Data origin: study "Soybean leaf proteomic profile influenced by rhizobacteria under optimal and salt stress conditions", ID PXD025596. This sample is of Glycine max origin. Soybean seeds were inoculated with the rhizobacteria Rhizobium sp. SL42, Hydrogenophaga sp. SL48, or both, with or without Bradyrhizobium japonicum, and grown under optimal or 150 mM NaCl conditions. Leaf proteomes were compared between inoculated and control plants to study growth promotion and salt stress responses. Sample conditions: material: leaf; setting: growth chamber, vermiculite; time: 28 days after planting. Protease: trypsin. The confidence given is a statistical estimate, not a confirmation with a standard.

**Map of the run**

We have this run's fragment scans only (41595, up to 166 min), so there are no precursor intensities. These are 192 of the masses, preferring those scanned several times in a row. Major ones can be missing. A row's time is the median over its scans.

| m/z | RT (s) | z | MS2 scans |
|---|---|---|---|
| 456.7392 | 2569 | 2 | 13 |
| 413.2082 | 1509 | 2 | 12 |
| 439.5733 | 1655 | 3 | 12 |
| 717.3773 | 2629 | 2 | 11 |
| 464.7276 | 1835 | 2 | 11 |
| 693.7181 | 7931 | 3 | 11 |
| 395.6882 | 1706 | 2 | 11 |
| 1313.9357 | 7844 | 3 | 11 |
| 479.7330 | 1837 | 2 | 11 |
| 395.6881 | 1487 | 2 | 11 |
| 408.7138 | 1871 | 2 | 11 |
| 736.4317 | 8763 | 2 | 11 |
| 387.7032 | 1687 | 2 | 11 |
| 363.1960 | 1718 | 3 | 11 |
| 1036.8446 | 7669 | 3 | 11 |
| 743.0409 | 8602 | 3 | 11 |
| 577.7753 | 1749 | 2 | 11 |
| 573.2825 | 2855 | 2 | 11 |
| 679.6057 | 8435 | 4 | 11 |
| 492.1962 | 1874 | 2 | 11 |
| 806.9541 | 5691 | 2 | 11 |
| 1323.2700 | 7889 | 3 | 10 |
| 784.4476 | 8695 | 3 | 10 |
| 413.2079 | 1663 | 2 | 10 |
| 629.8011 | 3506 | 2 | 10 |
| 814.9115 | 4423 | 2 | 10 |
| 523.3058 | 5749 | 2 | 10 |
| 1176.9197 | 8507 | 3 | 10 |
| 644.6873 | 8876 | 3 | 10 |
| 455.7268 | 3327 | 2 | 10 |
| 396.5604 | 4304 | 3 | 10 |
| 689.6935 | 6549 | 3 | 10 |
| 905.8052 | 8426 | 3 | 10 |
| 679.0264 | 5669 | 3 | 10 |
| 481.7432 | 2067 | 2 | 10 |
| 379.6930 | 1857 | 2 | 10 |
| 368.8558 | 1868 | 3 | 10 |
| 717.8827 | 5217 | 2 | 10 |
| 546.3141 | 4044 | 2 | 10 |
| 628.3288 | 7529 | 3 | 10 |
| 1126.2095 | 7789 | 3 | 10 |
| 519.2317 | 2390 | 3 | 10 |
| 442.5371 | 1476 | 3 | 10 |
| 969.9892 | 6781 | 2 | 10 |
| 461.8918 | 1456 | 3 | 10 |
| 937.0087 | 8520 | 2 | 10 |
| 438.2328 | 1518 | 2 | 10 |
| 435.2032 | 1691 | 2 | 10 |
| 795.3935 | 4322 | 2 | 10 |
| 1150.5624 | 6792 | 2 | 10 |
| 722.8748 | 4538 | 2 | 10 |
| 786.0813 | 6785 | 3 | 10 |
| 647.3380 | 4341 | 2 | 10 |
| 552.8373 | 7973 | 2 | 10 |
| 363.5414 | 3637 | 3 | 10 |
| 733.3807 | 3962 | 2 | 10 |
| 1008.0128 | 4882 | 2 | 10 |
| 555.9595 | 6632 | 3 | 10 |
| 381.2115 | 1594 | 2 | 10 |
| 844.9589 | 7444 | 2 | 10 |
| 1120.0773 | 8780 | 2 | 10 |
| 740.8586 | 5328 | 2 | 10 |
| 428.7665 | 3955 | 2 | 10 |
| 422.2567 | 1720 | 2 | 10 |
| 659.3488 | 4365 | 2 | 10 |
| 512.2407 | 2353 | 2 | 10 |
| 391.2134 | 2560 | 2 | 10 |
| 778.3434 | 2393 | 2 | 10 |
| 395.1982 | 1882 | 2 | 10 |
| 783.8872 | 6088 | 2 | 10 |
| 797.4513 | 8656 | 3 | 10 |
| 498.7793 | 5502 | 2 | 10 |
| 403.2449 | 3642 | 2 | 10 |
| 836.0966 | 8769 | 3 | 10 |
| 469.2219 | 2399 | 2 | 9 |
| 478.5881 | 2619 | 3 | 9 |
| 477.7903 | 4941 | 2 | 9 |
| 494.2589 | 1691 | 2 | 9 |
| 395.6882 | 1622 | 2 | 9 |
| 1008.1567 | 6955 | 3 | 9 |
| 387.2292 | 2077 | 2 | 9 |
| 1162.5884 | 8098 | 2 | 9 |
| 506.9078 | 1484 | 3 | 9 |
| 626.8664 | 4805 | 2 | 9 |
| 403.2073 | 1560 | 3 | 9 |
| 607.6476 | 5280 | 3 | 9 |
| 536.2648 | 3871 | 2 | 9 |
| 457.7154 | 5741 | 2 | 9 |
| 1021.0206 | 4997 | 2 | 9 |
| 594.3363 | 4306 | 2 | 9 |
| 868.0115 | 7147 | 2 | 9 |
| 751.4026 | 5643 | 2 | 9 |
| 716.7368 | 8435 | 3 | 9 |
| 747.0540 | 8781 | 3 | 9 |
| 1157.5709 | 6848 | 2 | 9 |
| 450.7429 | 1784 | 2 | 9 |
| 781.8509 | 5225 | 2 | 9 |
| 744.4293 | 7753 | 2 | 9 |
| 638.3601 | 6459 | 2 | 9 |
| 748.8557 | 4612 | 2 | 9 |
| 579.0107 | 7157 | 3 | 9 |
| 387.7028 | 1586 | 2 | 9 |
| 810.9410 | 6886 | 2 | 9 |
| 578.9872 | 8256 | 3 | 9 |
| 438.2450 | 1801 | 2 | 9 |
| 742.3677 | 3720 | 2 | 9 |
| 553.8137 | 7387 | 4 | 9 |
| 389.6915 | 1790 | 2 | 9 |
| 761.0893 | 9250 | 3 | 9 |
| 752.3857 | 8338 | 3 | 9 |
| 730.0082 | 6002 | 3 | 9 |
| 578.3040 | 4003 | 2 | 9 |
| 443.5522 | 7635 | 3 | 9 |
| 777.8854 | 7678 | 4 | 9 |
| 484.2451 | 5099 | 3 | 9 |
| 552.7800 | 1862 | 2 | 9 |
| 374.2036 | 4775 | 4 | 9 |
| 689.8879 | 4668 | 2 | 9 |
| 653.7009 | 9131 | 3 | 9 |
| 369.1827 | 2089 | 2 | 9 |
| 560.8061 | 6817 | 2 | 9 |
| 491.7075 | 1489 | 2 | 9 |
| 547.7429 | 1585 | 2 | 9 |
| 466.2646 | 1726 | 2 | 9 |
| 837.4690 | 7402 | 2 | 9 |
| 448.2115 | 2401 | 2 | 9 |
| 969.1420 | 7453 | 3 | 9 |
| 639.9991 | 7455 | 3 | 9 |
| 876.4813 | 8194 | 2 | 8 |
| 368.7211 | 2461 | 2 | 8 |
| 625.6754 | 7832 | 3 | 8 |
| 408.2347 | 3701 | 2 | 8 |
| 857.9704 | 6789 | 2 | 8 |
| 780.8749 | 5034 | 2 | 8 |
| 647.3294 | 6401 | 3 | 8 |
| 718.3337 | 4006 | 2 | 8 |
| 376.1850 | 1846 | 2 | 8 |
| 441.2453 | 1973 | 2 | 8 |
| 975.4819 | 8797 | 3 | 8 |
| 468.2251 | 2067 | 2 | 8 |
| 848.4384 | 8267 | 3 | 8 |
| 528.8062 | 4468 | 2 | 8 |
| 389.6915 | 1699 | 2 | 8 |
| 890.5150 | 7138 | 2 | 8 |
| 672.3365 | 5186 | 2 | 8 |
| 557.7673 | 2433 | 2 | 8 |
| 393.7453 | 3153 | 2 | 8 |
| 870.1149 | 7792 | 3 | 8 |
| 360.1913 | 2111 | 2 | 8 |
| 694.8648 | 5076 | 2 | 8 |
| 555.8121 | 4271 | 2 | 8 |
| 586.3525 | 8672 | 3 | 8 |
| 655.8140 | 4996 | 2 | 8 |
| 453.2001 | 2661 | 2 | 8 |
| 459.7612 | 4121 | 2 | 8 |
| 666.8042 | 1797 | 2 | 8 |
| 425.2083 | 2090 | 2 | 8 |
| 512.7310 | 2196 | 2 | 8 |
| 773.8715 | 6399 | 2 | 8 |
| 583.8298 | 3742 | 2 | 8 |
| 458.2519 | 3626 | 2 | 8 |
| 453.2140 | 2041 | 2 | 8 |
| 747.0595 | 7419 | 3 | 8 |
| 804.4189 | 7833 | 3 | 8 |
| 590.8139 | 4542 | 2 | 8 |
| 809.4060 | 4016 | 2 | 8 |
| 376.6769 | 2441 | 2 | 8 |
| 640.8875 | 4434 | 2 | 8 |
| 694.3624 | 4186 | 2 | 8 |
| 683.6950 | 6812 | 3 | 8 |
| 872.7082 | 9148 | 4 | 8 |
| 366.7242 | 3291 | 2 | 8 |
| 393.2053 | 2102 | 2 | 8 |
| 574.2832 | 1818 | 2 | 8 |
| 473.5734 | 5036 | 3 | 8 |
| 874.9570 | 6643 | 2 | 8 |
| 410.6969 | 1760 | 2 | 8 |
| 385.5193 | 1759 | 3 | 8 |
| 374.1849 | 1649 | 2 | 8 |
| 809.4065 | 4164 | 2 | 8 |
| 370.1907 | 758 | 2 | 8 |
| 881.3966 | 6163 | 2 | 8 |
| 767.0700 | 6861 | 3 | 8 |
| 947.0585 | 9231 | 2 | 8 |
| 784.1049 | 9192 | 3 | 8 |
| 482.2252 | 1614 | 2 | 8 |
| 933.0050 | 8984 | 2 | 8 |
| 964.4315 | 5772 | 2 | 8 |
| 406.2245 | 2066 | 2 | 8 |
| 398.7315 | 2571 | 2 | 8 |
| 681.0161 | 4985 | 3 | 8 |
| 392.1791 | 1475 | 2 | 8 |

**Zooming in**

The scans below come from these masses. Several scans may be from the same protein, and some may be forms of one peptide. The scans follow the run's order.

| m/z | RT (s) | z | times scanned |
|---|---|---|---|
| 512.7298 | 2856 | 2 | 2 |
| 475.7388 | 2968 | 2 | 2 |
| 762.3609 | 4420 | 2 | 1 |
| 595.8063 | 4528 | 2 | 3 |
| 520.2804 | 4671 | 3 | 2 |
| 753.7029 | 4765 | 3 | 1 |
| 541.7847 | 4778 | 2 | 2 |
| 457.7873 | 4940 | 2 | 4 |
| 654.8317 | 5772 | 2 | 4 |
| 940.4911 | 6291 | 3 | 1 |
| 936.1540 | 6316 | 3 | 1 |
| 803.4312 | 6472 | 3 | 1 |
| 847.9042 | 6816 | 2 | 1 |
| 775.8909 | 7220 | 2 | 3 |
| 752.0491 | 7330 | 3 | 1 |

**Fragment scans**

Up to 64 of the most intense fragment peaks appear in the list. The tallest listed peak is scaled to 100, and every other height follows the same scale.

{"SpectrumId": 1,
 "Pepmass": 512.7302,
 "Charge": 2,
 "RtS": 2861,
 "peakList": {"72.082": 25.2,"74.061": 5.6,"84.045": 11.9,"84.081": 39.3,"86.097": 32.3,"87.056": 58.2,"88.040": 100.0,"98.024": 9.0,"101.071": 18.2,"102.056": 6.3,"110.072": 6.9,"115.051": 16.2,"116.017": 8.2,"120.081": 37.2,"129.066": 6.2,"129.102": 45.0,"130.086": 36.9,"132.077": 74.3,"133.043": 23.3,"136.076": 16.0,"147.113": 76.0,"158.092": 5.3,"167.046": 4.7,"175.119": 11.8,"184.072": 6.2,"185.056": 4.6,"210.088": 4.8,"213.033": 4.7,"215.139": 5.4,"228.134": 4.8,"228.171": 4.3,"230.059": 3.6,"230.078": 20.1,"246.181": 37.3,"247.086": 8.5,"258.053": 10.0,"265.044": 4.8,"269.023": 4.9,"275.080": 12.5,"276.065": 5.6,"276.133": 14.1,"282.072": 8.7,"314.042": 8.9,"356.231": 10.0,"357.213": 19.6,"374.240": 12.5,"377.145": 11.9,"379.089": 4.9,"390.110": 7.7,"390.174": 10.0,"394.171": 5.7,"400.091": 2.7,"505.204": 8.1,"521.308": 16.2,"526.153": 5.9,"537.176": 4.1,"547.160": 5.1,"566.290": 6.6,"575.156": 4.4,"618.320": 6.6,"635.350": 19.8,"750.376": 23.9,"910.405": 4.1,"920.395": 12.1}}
Annotation: 147.113 y1 | 246.181 y2 | 374.240 y3 | 521.308 y4 | 635.350 y5 | 750.376 y6 | 910.405 y7 | 275.080 b2 | 390.110 b3 | 129.102 y1-H2O | 130.086 y1-NH3 | 228.171 y2-H2O | 356.231 y3-H2O | 357.213 y3-NH3 | 618.320 y5-NH3 | 258.053 b2-NH3 | 87.056 a1 | 247.086 a2 | 377.145 int. DNF | 390.174 int. NFQ | 505.204 int. DNFQ | 537.176 int. C[Carbamidomethyl]DNF | 72.082 Imm-V | 84.045 Imm-Q-NH3 | 84.081 Imm-K-NH3 | 88.040 Imm-D | 101.071 Imm-Q | 120.081 Imm-F | 133.043 Imm-C(cam)
Candidate: NC[Carbamidomethyl]DNFQVK
Reliability: near certain
Protein: Aconitate hydratase (LOC100810088, I1M442)

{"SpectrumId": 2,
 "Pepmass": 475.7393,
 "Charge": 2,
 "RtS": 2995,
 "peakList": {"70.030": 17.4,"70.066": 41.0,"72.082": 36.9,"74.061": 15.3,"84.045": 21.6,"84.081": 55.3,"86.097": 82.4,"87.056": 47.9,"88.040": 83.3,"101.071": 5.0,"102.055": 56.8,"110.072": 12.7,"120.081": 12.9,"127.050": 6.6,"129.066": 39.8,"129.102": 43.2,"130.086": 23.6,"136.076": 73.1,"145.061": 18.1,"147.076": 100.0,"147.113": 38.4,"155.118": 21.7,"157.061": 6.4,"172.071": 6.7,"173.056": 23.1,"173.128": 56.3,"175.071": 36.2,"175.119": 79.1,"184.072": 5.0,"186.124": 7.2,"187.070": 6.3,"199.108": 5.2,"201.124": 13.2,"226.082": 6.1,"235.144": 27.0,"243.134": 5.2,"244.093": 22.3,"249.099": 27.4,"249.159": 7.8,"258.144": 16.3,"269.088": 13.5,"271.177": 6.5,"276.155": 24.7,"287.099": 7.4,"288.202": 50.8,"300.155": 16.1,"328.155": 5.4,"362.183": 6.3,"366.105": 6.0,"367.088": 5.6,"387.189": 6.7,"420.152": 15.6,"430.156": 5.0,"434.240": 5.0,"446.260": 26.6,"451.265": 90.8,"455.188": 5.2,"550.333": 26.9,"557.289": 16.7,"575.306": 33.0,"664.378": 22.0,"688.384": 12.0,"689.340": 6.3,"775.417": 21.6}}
Annotation: 175.119 y1 | 288.202 y2 | 451.265 y3 | 550.333 y4 | 664.378 y5 | 173.056 b2 | 287.099 b3 | 271.177 y2-NH3 | 434.240 y3-NH3 | 269.088 b3-H2O | 88.040 a1 | 145.061 a2 | 72.082 Imm-V | 86.097 Imm-L/I | 87.056 Imm-N | 136.076 Imm-Y
Candidate: DGNNVYLR
Reliability: near certain
Protein: Aconitate hydratase (LOC100810088, I1M442)
Apparently also in the isolation window: SSSIEGIEK (2+, m/z 475.25): 147.113 y1 | 175.071 b2 | 276.155 y2 | 446.260 y4 | 575.306 y5 | 688.384 y6 | 775.417 y7

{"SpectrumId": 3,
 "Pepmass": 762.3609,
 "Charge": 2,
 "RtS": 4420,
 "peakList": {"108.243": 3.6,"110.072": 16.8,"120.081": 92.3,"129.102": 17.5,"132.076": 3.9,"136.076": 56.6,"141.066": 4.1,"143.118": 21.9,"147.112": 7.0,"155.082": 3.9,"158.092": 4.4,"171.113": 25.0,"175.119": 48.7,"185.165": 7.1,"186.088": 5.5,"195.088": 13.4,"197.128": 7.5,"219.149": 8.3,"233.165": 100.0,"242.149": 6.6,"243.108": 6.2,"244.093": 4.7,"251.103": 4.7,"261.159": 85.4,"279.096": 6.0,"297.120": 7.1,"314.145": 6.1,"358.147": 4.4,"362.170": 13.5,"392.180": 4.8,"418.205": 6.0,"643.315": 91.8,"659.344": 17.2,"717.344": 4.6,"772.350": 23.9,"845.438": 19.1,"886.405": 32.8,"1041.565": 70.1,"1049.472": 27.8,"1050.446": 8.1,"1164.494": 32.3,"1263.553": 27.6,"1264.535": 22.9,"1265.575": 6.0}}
Annotation: 175.119 y1 | 418.205 y3 | 643.315 y5 | 772.350 y6 | 886.405 y7 | 1049.472 y8 | 1164.494 y9 | 1263.553 y10 | 261.159 b2 | 158.092 y1-NH3 | 233.165 a2 | 244.093 int. NE | 251.103 int. DY-CO | 279.096 int. DY | 362.170 int. FVD | 120.081 Imm-F | 136.076 Imm-Y
Candidate: LFVDYNEPQQDR
Reliability: near certain
Protein: a variant or close relative of Aconitate hydratase (LOC100810088, I1M442)

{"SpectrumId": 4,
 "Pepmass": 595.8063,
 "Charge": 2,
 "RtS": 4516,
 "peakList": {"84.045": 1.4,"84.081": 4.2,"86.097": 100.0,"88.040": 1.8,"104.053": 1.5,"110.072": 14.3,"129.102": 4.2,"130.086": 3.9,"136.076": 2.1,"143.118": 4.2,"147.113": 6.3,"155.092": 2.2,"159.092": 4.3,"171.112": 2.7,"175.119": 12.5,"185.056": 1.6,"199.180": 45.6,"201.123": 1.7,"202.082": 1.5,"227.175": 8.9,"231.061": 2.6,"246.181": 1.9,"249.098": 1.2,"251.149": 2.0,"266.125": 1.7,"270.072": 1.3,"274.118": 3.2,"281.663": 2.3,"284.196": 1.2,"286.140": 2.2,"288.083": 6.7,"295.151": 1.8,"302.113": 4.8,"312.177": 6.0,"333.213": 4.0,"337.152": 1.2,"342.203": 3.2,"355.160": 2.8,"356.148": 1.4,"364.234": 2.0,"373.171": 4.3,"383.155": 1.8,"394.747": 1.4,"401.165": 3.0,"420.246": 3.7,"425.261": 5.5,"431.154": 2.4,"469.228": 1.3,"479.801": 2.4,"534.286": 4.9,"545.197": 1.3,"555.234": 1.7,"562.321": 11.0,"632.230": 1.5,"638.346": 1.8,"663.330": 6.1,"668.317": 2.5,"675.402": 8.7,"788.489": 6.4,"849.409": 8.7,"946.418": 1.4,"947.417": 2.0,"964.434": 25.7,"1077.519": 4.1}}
Annotation: 147.113 y1 | 246.181 y2 | 333.213 y3 | 420.246 y4 | 534.286 y5 | 663.330 y6 | 849.409 y7 | 964.434 y8 | 1077.519 y9 | 227.175 b2 | 342.203 b3 | 129.102 y1-H2O | 130.086 y1-NH3 | 946.418 y8-H2O | 947.417 y8-NH3 | 199.180 a2 | 202.082 int. NS | 274.118 int. DW-CO | 302.113 int. DW | 431.154 int. DWE | 545.197 int. DWEN | 84.045 Imm-E-H2O | 84.081 Imm-K-NH3 | 86.097 Imm-L/I | 88.040 Imm-D | 159.092 Imm-W
Candidate: IIDWENSSVK
Reliability: near certain
Protein: Aconitate hydratase (LOC100810088, I1M442)

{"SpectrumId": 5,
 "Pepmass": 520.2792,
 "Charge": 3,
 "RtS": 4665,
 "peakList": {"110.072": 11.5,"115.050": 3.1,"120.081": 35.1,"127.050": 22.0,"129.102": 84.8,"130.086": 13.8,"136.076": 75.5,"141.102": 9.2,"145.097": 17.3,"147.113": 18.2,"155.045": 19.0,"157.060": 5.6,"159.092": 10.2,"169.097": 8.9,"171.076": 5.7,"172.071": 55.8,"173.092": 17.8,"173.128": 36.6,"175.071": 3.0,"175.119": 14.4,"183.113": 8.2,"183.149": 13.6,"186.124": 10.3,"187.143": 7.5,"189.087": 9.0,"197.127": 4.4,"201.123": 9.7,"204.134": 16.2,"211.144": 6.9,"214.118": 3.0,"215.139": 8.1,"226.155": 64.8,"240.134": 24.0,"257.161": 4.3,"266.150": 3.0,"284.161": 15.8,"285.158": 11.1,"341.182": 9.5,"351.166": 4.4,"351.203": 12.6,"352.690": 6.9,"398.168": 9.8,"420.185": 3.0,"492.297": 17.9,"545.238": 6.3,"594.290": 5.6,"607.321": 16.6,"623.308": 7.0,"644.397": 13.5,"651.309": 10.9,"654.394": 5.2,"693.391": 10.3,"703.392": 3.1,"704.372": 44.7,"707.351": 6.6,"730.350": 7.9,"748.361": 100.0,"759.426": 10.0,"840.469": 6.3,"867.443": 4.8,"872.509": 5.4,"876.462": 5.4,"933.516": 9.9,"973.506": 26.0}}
Annotation: 147.113 y1 | 204.134 y2 | 351.203 y3 | 594.290 y6 | 651.309 y7 | 748.361 y8 | 876.462 y9 | 973.506 y10 | 172.071 b2 | 285.158 b3 | 129.102 y1-H2O | 130.086 y1-NH3 | 186.124 y2-H2O | 730.350 y8-H2O | 155.045 b2-NH3 | 257.161 a3 | 398.168 int. PGGGE | 545.238 int. PGGGEF | 120.081 Imm-F
Candidate: GNLTSLPKPGGGEFGK
Reliability: near certain
Protein: Aconitate hydratase (LOC100810088, I1M442)

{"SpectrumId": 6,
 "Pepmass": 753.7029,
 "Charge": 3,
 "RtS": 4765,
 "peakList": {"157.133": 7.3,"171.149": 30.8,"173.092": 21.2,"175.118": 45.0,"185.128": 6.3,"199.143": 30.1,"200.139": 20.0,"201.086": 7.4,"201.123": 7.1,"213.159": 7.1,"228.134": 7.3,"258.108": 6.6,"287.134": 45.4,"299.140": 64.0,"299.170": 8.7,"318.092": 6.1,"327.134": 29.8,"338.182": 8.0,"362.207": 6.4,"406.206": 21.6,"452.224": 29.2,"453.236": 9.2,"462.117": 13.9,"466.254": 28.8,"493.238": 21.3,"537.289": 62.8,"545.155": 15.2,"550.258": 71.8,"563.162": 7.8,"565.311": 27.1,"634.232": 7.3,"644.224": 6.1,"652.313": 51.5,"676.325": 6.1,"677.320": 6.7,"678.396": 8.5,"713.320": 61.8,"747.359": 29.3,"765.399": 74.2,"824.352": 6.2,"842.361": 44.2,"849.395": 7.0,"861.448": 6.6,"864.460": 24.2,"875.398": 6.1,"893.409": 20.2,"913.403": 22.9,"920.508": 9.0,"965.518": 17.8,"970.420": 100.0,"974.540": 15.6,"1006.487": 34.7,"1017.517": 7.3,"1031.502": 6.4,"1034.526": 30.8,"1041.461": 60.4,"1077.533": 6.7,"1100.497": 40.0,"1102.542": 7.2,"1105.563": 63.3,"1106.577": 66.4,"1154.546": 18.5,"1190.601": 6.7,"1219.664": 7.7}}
Annotation: 175.118 y1 | 406.206 y4 | 493.238 y5 | 550.258 y6 | 713.320 y7 | 842.361 y8 | 913.403 y9 | 970.420 y10 | 1041.461 y11 | 1154.546 y12 | 677.320 b6 | 893.409 b8 | 1006.487 b9 | 1105.563 b10 | 824.352 y8-H2O | 875.398 b8-H2O | 258.108 int. AEG
Candidate: YKAEGQDTIVLAGAEYGSGSSR
Reliability: near certain
Protein: Aconitate hydratase (LOC100810088, I1M442)

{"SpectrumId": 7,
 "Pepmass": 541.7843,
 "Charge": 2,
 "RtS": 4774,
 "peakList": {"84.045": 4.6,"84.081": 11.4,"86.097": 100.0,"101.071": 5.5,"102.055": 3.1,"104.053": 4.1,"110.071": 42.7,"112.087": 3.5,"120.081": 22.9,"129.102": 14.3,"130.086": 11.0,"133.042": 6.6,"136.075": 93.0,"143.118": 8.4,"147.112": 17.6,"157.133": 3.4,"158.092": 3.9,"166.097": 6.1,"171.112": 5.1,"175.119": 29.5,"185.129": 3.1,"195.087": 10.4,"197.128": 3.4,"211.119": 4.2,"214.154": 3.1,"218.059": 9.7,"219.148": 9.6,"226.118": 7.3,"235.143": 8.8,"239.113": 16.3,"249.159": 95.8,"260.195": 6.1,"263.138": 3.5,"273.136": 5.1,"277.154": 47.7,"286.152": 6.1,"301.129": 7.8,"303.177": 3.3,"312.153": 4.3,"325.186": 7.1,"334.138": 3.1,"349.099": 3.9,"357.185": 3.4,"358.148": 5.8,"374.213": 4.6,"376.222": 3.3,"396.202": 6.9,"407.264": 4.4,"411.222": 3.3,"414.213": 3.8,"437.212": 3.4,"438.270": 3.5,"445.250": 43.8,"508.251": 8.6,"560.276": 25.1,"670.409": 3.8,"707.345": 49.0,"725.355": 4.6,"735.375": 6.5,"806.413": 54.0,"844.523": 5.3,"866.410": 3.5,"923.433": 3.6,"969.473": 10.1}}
Annotation: 175.119 y1 | 303.177 y2 | 374.213 y3 | 445.250 y4 | 560.276 y5 | 707.345 y6 | 806.413 y7 | 969.473 y8 | 277.154 b2 | 376.222 b3 | 158.092 y1-NH3 | 286.152 y2-NH3 | 357.185 y3-NH3 | 249.159 a2 | 235.143 int. YV-CO | 263.138 int. YV | 334.138 int. FDA | 84.045 Imm-Q-NH3 | 86.097 Imm-L/I | 101.071 Imm-Q | 112.087 Imm-R-NH3 | 120.081 Imm-F | 136.075 Imm-Y
Candidate: LYVFDAAQR
Reliability: near certain
Protein: Aconitate hydratase (LOC100810088, I1M442)

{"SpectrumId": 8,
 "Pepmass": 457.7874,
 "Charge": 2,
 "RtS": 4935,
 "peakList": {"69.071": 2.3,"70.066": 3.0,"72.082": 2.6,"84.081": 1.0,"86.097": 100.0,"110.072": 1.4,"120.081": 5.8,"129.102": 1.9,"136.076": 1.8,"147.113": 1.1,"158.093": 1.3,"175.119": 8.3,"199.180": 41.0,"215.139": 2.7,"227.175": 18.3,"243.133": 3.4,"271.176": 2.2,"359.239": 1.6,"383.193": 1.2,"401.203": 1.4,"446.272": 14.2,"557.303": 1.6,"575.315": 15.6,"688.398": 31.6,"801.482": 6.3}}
Annotation: 175.119 y1 | 359.239 y3 | 446.272 y4 | 575.315 y5 | 688.398 y6 | 801.482 y7 | 227.175 b2 | 158.093 y1-NH3 | 271.176 y2-NH3 | 557.303 y5-H2O | 199.180 a2 | 215.139 int. LE-CO | 243.133 int. LE | 401.203 int. LESA | 86.097 Imm-L/I
Candidate: ILLESAIR
Reliability: near certain
Protein: Aconitate hydratase (LOC100810088, I1M442)

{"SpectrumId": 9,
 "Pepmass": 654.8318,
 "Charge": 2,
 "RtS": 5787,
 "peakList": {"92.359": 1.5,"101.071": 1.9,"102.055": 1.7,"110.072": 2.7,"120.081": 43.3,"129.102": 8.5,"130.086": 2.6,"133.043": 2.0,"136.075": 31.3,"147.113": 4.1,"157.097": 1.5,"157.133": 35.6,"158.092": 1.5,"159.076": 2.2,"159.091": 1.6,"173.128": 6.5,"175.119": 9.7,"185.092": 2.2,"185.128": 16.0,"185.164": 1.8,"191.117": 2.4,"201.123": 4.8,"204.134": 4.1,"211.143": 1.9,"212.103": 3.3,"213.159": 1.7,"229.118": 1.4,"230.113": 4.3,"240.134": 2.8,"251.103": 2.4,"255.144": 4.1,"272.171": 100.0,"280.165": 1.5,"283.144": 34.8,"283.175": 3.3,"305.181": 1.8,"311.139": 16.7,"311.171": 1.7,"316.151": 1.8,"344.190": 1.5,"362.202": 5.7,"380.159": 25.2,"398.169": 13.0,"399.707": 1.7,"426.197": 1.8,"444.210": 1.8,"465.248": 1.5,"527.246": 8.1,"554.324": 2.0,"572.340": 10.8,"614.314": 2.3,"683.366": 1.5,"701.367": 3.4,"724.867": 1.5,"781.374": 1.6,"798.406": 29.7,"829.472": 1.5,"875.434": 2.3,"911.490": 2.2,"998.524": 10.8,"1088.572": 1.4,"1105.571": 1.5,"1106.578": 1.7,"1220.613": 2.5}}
Annotation: 175.119 y1 | 272.171 y2 | 798.406 y7 | 399.707 y7 2+ | 911.490 y8 | 998.524 y9 | 311.139 b2 | 398.169 b3 | 158.092 y1-NH3 | 255.144 y2-NH3 | 781.374 y7-NH3 | 380.159 b3-H2O | 283.144 a2 | 157.097 int. PS-CO | 173.128 int. SL-CO | 185.092 int. PS | 201.123 int. SL | 211.143 int. LP | 251.103 int. YS | 527.246 int. PSLND | 120.081 Imm-F | 136.075 Imm-Y
Candidate: FYSLPSLNDPR
Reliability: near certain
Protein: Aconitate hydratase (LOC100810088, I1M442)

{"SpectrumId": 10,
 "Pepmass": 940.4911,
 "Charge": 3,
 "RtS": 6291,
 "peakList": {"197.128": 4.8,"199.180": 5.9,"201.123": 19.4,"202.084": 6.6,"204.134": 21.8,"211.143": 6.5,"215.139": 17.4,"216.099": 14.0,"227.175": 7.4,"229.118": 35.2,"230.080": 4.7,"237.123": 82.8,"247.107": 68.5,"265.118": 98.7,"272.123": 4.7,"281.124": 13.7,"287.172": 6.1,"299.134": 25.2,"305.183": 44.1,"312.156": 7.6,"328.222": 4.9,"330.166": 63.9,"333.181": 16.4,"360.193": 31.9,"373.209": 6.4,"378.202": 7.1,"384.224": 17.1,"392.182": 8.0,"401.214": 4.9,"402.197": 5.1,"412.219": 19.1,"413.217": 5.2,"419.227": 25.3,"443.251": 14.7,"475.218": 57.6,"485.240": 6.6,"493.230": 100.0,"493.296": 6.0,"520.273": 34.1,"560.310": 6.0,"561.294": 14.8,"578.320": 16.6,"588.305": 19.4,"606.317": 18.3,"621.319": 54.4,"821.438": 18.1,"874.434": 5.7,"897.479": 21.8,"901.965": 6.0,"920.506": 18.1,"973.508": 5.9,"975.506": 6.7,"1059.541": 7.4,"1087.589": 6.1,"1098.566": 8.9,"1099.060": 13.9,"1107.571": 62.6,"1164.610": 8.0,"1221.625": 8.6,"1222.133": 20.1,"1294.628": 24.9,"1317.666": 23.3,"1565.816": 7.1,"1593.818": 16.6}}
Annotation: 204.134 y2 | 305.183 y3 | 419.227 y4 | 520.273 y5 | 621.319 y6 | 821.438 y8 | 920.506 y9 | 1317.666 y13 | 901.965 y17 2+ | 1107.571 y21 2+ | 1221.625 y23 2+ | 265.118 b2 | 378.202 b3 | 493.230 b4 | 606.317 b5 | 287.172 y3-H2O | 401.214 y4-H2O | 402.197 y4-NH3 | 1098.566 y21-H2O 2+ | 1099.060 y21-NH3 2+ | 247.107 b2-H2O | 360.193 b3-H2O | 475.218 b4-H2O | 588.305 b5-H2O | 237.123 a2 | 578.320 a5 | 197.128 int. TI-H2O | 201.123 int. IS | 202.084 int. SN | 211.143 int. LP | 215.139 int. TI | 216.099 int. TN | 229.118 int. ID | 281.124 int. PSN-H2O | 299.134 int. PSN | 312.156 int. TID-H2O | 330.166 int. TID | 412.219 int. LPSN | 443.251 int. TIDL | 1222.133 y23 2+ M+1
Candidate: YTIDLPSNISEIRPGQDVTVTTNTGK
Reliability: very likely
Protein: Aconitate hydratase (LOC100810088, I1M442)

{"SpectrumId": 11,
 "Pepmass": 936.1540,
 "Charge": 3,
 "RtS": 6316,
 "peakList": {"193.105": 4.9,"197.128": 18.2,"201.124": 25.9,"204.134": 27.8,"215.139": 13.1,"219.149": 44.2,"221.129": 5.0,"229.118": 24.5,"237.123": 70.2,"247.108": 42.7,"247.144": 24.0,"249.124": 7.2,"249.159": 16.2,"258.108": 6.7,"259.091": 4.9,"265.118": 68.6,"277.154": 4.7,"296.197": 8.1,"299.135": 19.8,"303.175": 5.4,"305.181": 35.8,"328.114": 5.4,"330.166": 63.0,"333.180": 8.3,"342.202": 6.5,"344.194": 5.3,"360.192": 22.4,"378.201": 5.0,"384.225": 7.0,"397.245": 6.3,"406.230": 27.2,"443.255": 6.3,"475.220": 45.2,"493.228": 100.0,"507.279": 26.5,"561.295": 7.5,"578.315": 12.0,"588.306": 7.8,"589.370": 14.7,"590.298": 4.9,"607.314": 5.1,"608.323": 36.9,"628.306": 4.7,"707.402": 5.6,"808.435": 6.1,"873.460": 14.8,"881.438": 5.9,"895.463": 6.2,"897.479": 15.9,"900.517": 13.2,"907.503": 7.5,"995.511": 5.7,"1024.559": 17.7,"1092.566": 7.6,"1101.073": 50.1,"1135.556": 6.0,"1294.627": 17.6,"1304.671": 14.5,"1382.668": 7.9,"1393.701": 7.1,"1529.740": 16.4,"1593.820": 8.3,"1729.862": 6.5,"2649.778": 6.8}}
Annotation: 204.134 y2 | 305.181 y3 | 406.230 y4 | 507.279 y5 | 608.323 y6 | 707.402 y7 | 808.435 y8 | 907.503 y9 | 1304.671 y13 | 895.463 y17 2+ | 1101.073 y21 2+ | 265.118 b2 | 378.201 b3 | 493.228 b4 | 1092.566 y21-NH3 2+ | 247.108 b2-H2O | 360.192 b3-H2O | 475.220 b4-H2O | 588.306 b5-H2O | 237.123 a2 | 197.128 int. TI-H2O | 201.124 int. IS | 215.139 int. TI | 229.118 int. ID | 299.135 int. PSN | 330.166 int. TID | 342.202 int. IDL
Candidate: YTIDLPSNISEIRPGQDVTVTTTTGK
Reliability: near certain
Protein: a variant or close relative of Aconitate hydratase (LOC100810088, I1M442)

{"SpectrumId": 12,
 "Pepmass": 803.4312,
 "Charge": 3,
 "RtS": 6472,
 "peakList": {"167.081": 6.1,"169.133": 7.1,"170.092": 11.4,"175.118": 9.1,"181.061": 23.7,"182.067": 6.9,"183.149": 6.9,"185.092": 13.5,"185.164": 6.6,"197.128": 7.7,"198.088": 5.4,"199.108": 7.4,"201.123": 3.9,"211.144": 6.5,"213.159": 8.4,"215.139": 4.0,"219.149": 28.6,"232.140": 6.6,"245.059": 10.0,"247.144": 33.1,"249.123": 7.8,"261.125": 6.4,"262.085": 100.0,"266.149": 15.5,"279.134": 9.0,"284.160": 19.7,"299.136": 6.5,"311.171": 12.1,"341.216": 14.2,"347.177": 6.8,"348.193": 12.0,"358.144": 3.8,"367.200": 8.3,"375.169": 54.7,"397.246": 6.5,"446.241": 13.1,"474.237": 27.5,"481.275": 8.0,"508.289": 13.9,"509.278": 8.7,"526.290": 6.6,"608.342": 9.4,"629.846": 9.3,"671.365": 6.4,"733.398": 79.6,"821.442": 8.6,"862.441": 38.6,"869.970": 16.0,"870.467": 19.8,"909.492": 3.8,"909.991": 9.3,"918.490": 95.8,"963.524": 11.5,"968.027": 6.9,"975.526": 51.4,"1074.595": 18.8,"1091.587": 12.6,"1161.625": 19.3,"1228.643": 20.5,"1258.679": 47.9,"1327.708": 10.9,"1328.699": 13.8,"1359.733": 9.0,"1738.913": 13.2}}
Annotation: 175.118 y1 | 232.140 y2 | 508.289 y4 | 963.524 y8 | 1091.587 y9 | 1228.643 y10 | 1327.708 y11 | 821.442 y15 2+ | 1738.913 y16 | 869.970 y16 2+ | 918.490 y17 2+ | 968.027 y18 2+ | 262.085 b2 | 375.169 b3 | 474.237 b4 | 733.398 y6-NH3 | 367.200 y6-NH3 2+ | 909.492 y17-H2O 2+ | 909.991 y17-NH3 2+ | 198.088 b2-CH4SO | 245.059 b2-NH3 | 311.171 b3-CH4SO | 358.144 b3-NH3 | 347.177 a3 | 446.241 a4 | 169.133 int. VP-CO | 185.164 int. LV-CO | 197.128 int. VP | 213.159 int. LV | 261.125 int. M[Oxidation]L | 299.136 int. PGSG | 870.467 y16 2+ M+1
Candidate: NM[Oxidation]LVVPPGSGIVHQVNLEYLGR
Reliability: near certain
Protein: Aconitate hydratase (LOC100810088, I1M442)
Apparently also in the isolation window: VFTPSVIEPSFGIGR (2+, m/z 803.44): 247.144 b2 | 348.193 b3 | 862.441 y8 | 975.526 y9 | 1074.595 y10 | 1161.625 y11 | 1258.679 y12 | 1359.733 y13

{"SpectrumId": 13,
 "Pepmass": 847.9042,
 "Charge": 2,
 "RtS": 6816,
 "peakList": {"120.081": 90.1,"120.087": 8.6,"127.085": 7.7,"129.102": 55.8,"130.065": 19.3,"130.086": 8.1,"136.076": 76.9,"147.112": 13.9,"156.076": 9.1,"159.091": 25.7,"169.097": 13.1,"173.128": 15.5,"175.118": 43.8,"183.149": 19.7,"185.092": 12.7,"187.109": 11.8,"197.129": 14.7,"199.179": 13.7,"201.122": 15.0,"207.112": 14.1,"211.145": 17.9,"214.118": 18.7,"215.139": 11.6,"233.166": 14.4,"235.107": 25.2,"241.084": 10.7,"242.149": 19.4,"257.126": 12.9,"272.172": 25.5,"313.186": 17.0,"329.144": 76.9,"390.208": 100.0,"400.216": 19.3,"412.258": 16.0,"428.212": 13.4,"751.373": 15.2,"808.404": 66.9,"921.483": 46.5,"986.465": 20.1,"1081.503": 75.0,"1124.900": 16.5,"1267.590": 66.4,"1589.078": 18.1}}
Annotation: 175.118 y1 | 390.208 y4 | 751.373 y7 | 808.404 y8 | 921.483 y9 | 1081.503 y10 | 1267.590 y11 | 214.118 b3 | 329.144 b4 | 428.212 b5 | 400.216 a5 | 120.081 Imm-F | 159.091 Imm-W
Candidate: GGVDVWC[Carbamidomethyl]LGFVDGGTR
Reliability: near certain
Protein: Probable aspartic proteinase GIP1 (GIP1, I1JNS6)

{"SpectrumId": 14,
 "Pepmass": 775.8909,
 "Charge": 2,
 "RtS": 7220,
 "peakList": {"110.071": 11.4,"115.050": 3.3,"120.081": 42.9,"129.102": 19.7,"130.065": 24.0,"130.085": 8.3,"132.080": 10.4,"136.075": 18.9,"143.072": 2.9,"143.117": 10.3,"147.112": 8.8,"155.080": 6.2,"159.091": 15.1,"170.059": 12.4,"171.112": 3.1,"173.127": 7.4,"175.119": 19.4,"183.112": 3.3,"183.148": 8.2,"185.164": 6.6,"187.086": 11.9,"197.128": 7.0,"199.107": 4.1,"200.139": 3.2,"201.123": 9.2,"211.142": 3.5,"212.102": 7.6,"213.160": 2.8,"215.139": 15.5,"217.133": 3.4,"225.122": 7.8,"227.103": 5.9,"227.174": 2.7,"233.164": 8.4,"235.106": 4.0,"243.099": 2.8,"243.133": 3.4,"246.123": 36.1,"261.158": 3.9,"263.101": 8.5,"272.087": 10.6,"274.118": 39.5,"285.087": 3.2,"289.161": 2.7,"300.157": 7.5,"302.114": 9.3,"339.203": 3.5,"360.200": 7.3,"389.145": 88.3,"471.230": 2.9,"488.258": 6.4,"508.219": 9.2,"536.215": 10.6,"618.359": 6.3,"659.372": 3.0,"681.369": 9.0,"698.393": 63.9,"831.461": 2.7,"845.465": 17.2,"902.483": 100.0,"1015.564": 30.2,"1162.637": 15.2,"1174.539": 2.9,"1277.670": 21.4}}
Annotation: 175.119 y1 | 289.161 y2 | 360.200 y3 | 488.258 y4 | 698.393 y6 | 845.465 y7 | 902.483 y8 | 1015.564 y9 | 1162.637 y10 | 1277.670 y11 | 274.118 b2 | 389.145 b3 | 536.215 b4 | 471.230 y4-NH3 | 681.369 y6-NH3 | 246.123 a2 | 508.219 a4 | 143.117 int. IG-CO | 171.112 int. IG | 183.148 int. PL-CO | 211.142 int. PL | 233.164 int. FI-CO | 235.106 int. DF-CO | 261.158 int. FI | 263.101 int. DF | 302.114 int. WD | 339.203 int. PLQ | 120.081 Imm-F | 159.091 Imm-W
Candidate: SWDFIGFPLQANR
Reliability: near certain
Protein: Cucumisin (LOC547512, K7LRM8)

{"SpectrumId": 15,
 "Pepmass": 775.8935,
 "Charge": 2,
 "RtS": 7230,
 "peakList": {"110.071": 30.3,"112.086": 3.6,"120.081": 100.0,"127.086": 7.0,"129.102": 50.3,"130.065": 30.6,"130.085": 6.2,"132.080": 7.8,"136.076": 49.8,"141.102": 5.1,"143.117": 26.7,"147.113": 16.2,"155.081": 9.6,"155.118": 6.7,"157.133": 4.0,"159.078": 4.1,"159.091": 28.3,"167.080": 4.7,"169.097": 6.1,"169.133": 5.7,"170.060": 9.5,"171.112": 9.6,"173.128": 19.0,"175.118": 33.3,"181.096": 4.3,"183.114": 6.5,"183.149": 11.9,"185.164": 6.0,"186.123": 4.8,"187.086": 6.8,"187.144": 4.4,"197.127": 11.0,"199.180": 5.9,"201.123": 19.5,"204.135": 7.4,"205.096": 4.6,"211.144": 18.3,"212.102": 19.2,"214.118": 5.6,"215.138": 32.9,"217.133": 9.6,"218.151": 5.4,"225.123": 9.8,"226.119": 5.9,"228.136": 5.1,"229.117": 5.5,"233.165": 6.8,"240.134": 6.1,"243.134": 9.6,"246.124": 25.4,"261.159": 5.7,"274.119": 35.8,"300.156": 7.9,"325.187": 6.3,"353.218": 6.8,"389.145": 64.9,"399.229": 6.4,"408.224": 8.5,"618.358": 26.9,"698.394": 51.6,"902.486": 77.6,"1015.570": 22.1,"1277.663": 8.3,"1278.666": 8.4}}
Same precursor as scan 14 and at about the same time. Shared peaks include scan 14's b2, b3, y1, y6, y8, y9 and y11.
Annotation: 175.118 y1 | 698.394 y6 | 902.486 y8 | 1015.570 y9 | 1277.663 y11 | 274.119 b2 | 389.145 b3 | 246.124 a2 | 143.117 int. IG-CO | 171.112 int. IG | 183.149 int. PL-CO | 205.096 int. GF | 211.144 int. PL | 233.165 int. FI-CO | 261.159 int. FI | 112.086 Imm-R-NH3 | 120.081 Imm-F | 159.091 Imm-W | 1278.666 y11 M+1
Candidate: SWDFIGFPLQANR
Reliability: near certain
Protein: Cucumisin (LOC547512, K7LRM8)

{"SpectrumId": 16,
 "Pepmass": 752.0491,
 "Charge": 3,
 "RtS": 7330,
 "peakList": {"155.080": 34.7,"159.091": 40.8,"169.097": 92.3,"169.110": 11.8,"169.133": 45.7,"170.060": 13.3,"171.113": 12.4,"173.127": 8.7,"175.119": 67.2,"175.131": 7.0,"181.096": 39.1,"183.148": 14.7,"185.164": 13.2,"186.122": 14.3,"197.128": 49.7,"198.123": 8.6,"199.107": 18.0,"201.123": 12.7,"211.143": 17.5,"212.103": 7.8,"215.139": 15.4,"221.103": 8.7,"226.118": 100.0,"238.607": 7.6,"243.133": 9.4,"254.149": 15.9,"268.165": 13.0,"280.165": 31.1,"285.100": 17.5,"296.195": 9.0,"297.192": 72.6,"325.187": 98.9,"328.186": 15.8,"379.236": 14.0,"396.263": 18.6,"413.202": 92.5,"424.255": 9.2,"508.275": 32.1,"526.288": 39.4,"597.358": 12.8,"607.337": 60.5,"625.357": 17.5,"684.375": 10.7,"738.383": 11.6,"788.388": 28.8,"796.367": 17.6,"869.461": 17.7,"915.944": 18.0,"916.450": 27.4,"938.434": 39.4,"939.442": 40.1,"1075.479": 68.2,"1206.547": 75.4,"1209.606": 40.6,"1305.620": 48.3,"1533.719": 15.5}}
Annotation: 175.119 y1 | 508.275 y3 | 607.337 y4 | 938.434 y7 | 1075.479 y8 | 1206.547 y9 | 1305.620 y10 | 1533.719 y12 | 915.944 y15 2+ | 254.149 b3 | 325.187 b4 | 424.255 b5 | 297.192 a4 | 396.263 a5 | 226.118 int. GPA | 268.165 int. PAV | 328.186 int. VDL | 413.202 int. PTVD | 526.288 int. PTVDL | 625.357 int. PTVDLV | 159.091 Imm-W | 916.450 y15 2+ M+1 | 939.442 y7 M+1
Candidate: VGPAVPTVDLVMHSEDVFWR
Reliability: near certain
Protein: Probable aspartic proteinase GIP1 (GIP1, I1JNS6)

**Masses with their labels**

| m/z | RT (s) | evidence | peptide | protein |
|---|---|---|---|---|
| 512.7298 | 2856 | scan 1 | NC[Carbamidomethyl]DNFQVK | Aconitate hydratase (I1M442) |
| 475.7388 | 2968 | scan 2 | DGNNVYLR | Aconitate hydratase (I1M442) |
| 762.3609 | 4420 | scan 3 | LFVDYNEPQQDR | a variant or close relative of Aconitate hydratase (I1M442) |
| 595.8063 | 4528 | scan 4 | IIDWENSSVK | Aconitate hydratase (I1M442) |
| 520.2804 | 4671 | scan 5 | GNLTSLPKPGGGEFGK | Aconitate hydratase (I1M442) |
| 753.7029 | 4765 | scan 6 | YKAEGQDTIVLAGAEYGSGSSR | Aconitate hydratase (I1M442) |
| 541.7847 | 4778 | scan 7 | LYVFDAAQR | Aconitate hydratase (I1M442) |
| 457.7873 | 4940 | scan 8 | ILLESAIR | Aconitate hydratase (I1M442) |
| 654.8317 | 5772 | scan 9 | FYSLPSLNDPR | Aconitate hydratase (I1M442) |
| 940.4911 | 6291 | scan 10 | YTIDLPSNISEIRPGQDVTVTTNTGK | Aconitate hydratase (I1M442) |
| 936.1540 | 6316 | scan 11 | YTIDLPSNISEIRPGQDVTVTTTTGK | a variant or close relative of Aconitate hydratase (I1M442) |
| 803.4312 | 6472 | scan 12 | NM[Oxidation]LVVPPGSGIVHQVNLEYLGR | Aconitate hydratase (I1M442) |
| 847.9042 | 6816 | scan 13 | GGVDVWC[Carbamidomethyl]LGFVDGGTR | GIP1 |
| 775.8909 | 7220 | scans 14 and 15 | SWDFIGFPLQANR | Cucumisin (K7LRM8) |
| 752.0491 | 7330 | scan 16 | VGPAVPTVDLVMHSEDVFWR | GIP1 |

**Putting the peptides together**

- Scans 1, 2, 3, 4, 5, 6, 7, 8, 9, 10, 11 and 12: 12 peptides of Aconitate hydratase (LOC100810088, I1M442) or of its close relatives.
- Scans 13 and 16: 2 peptides of Probable aspartic proteinase GIP1 (GIP1, I1JNS6). These scans cover residues 328-347 and 360-375 of its 427 residues.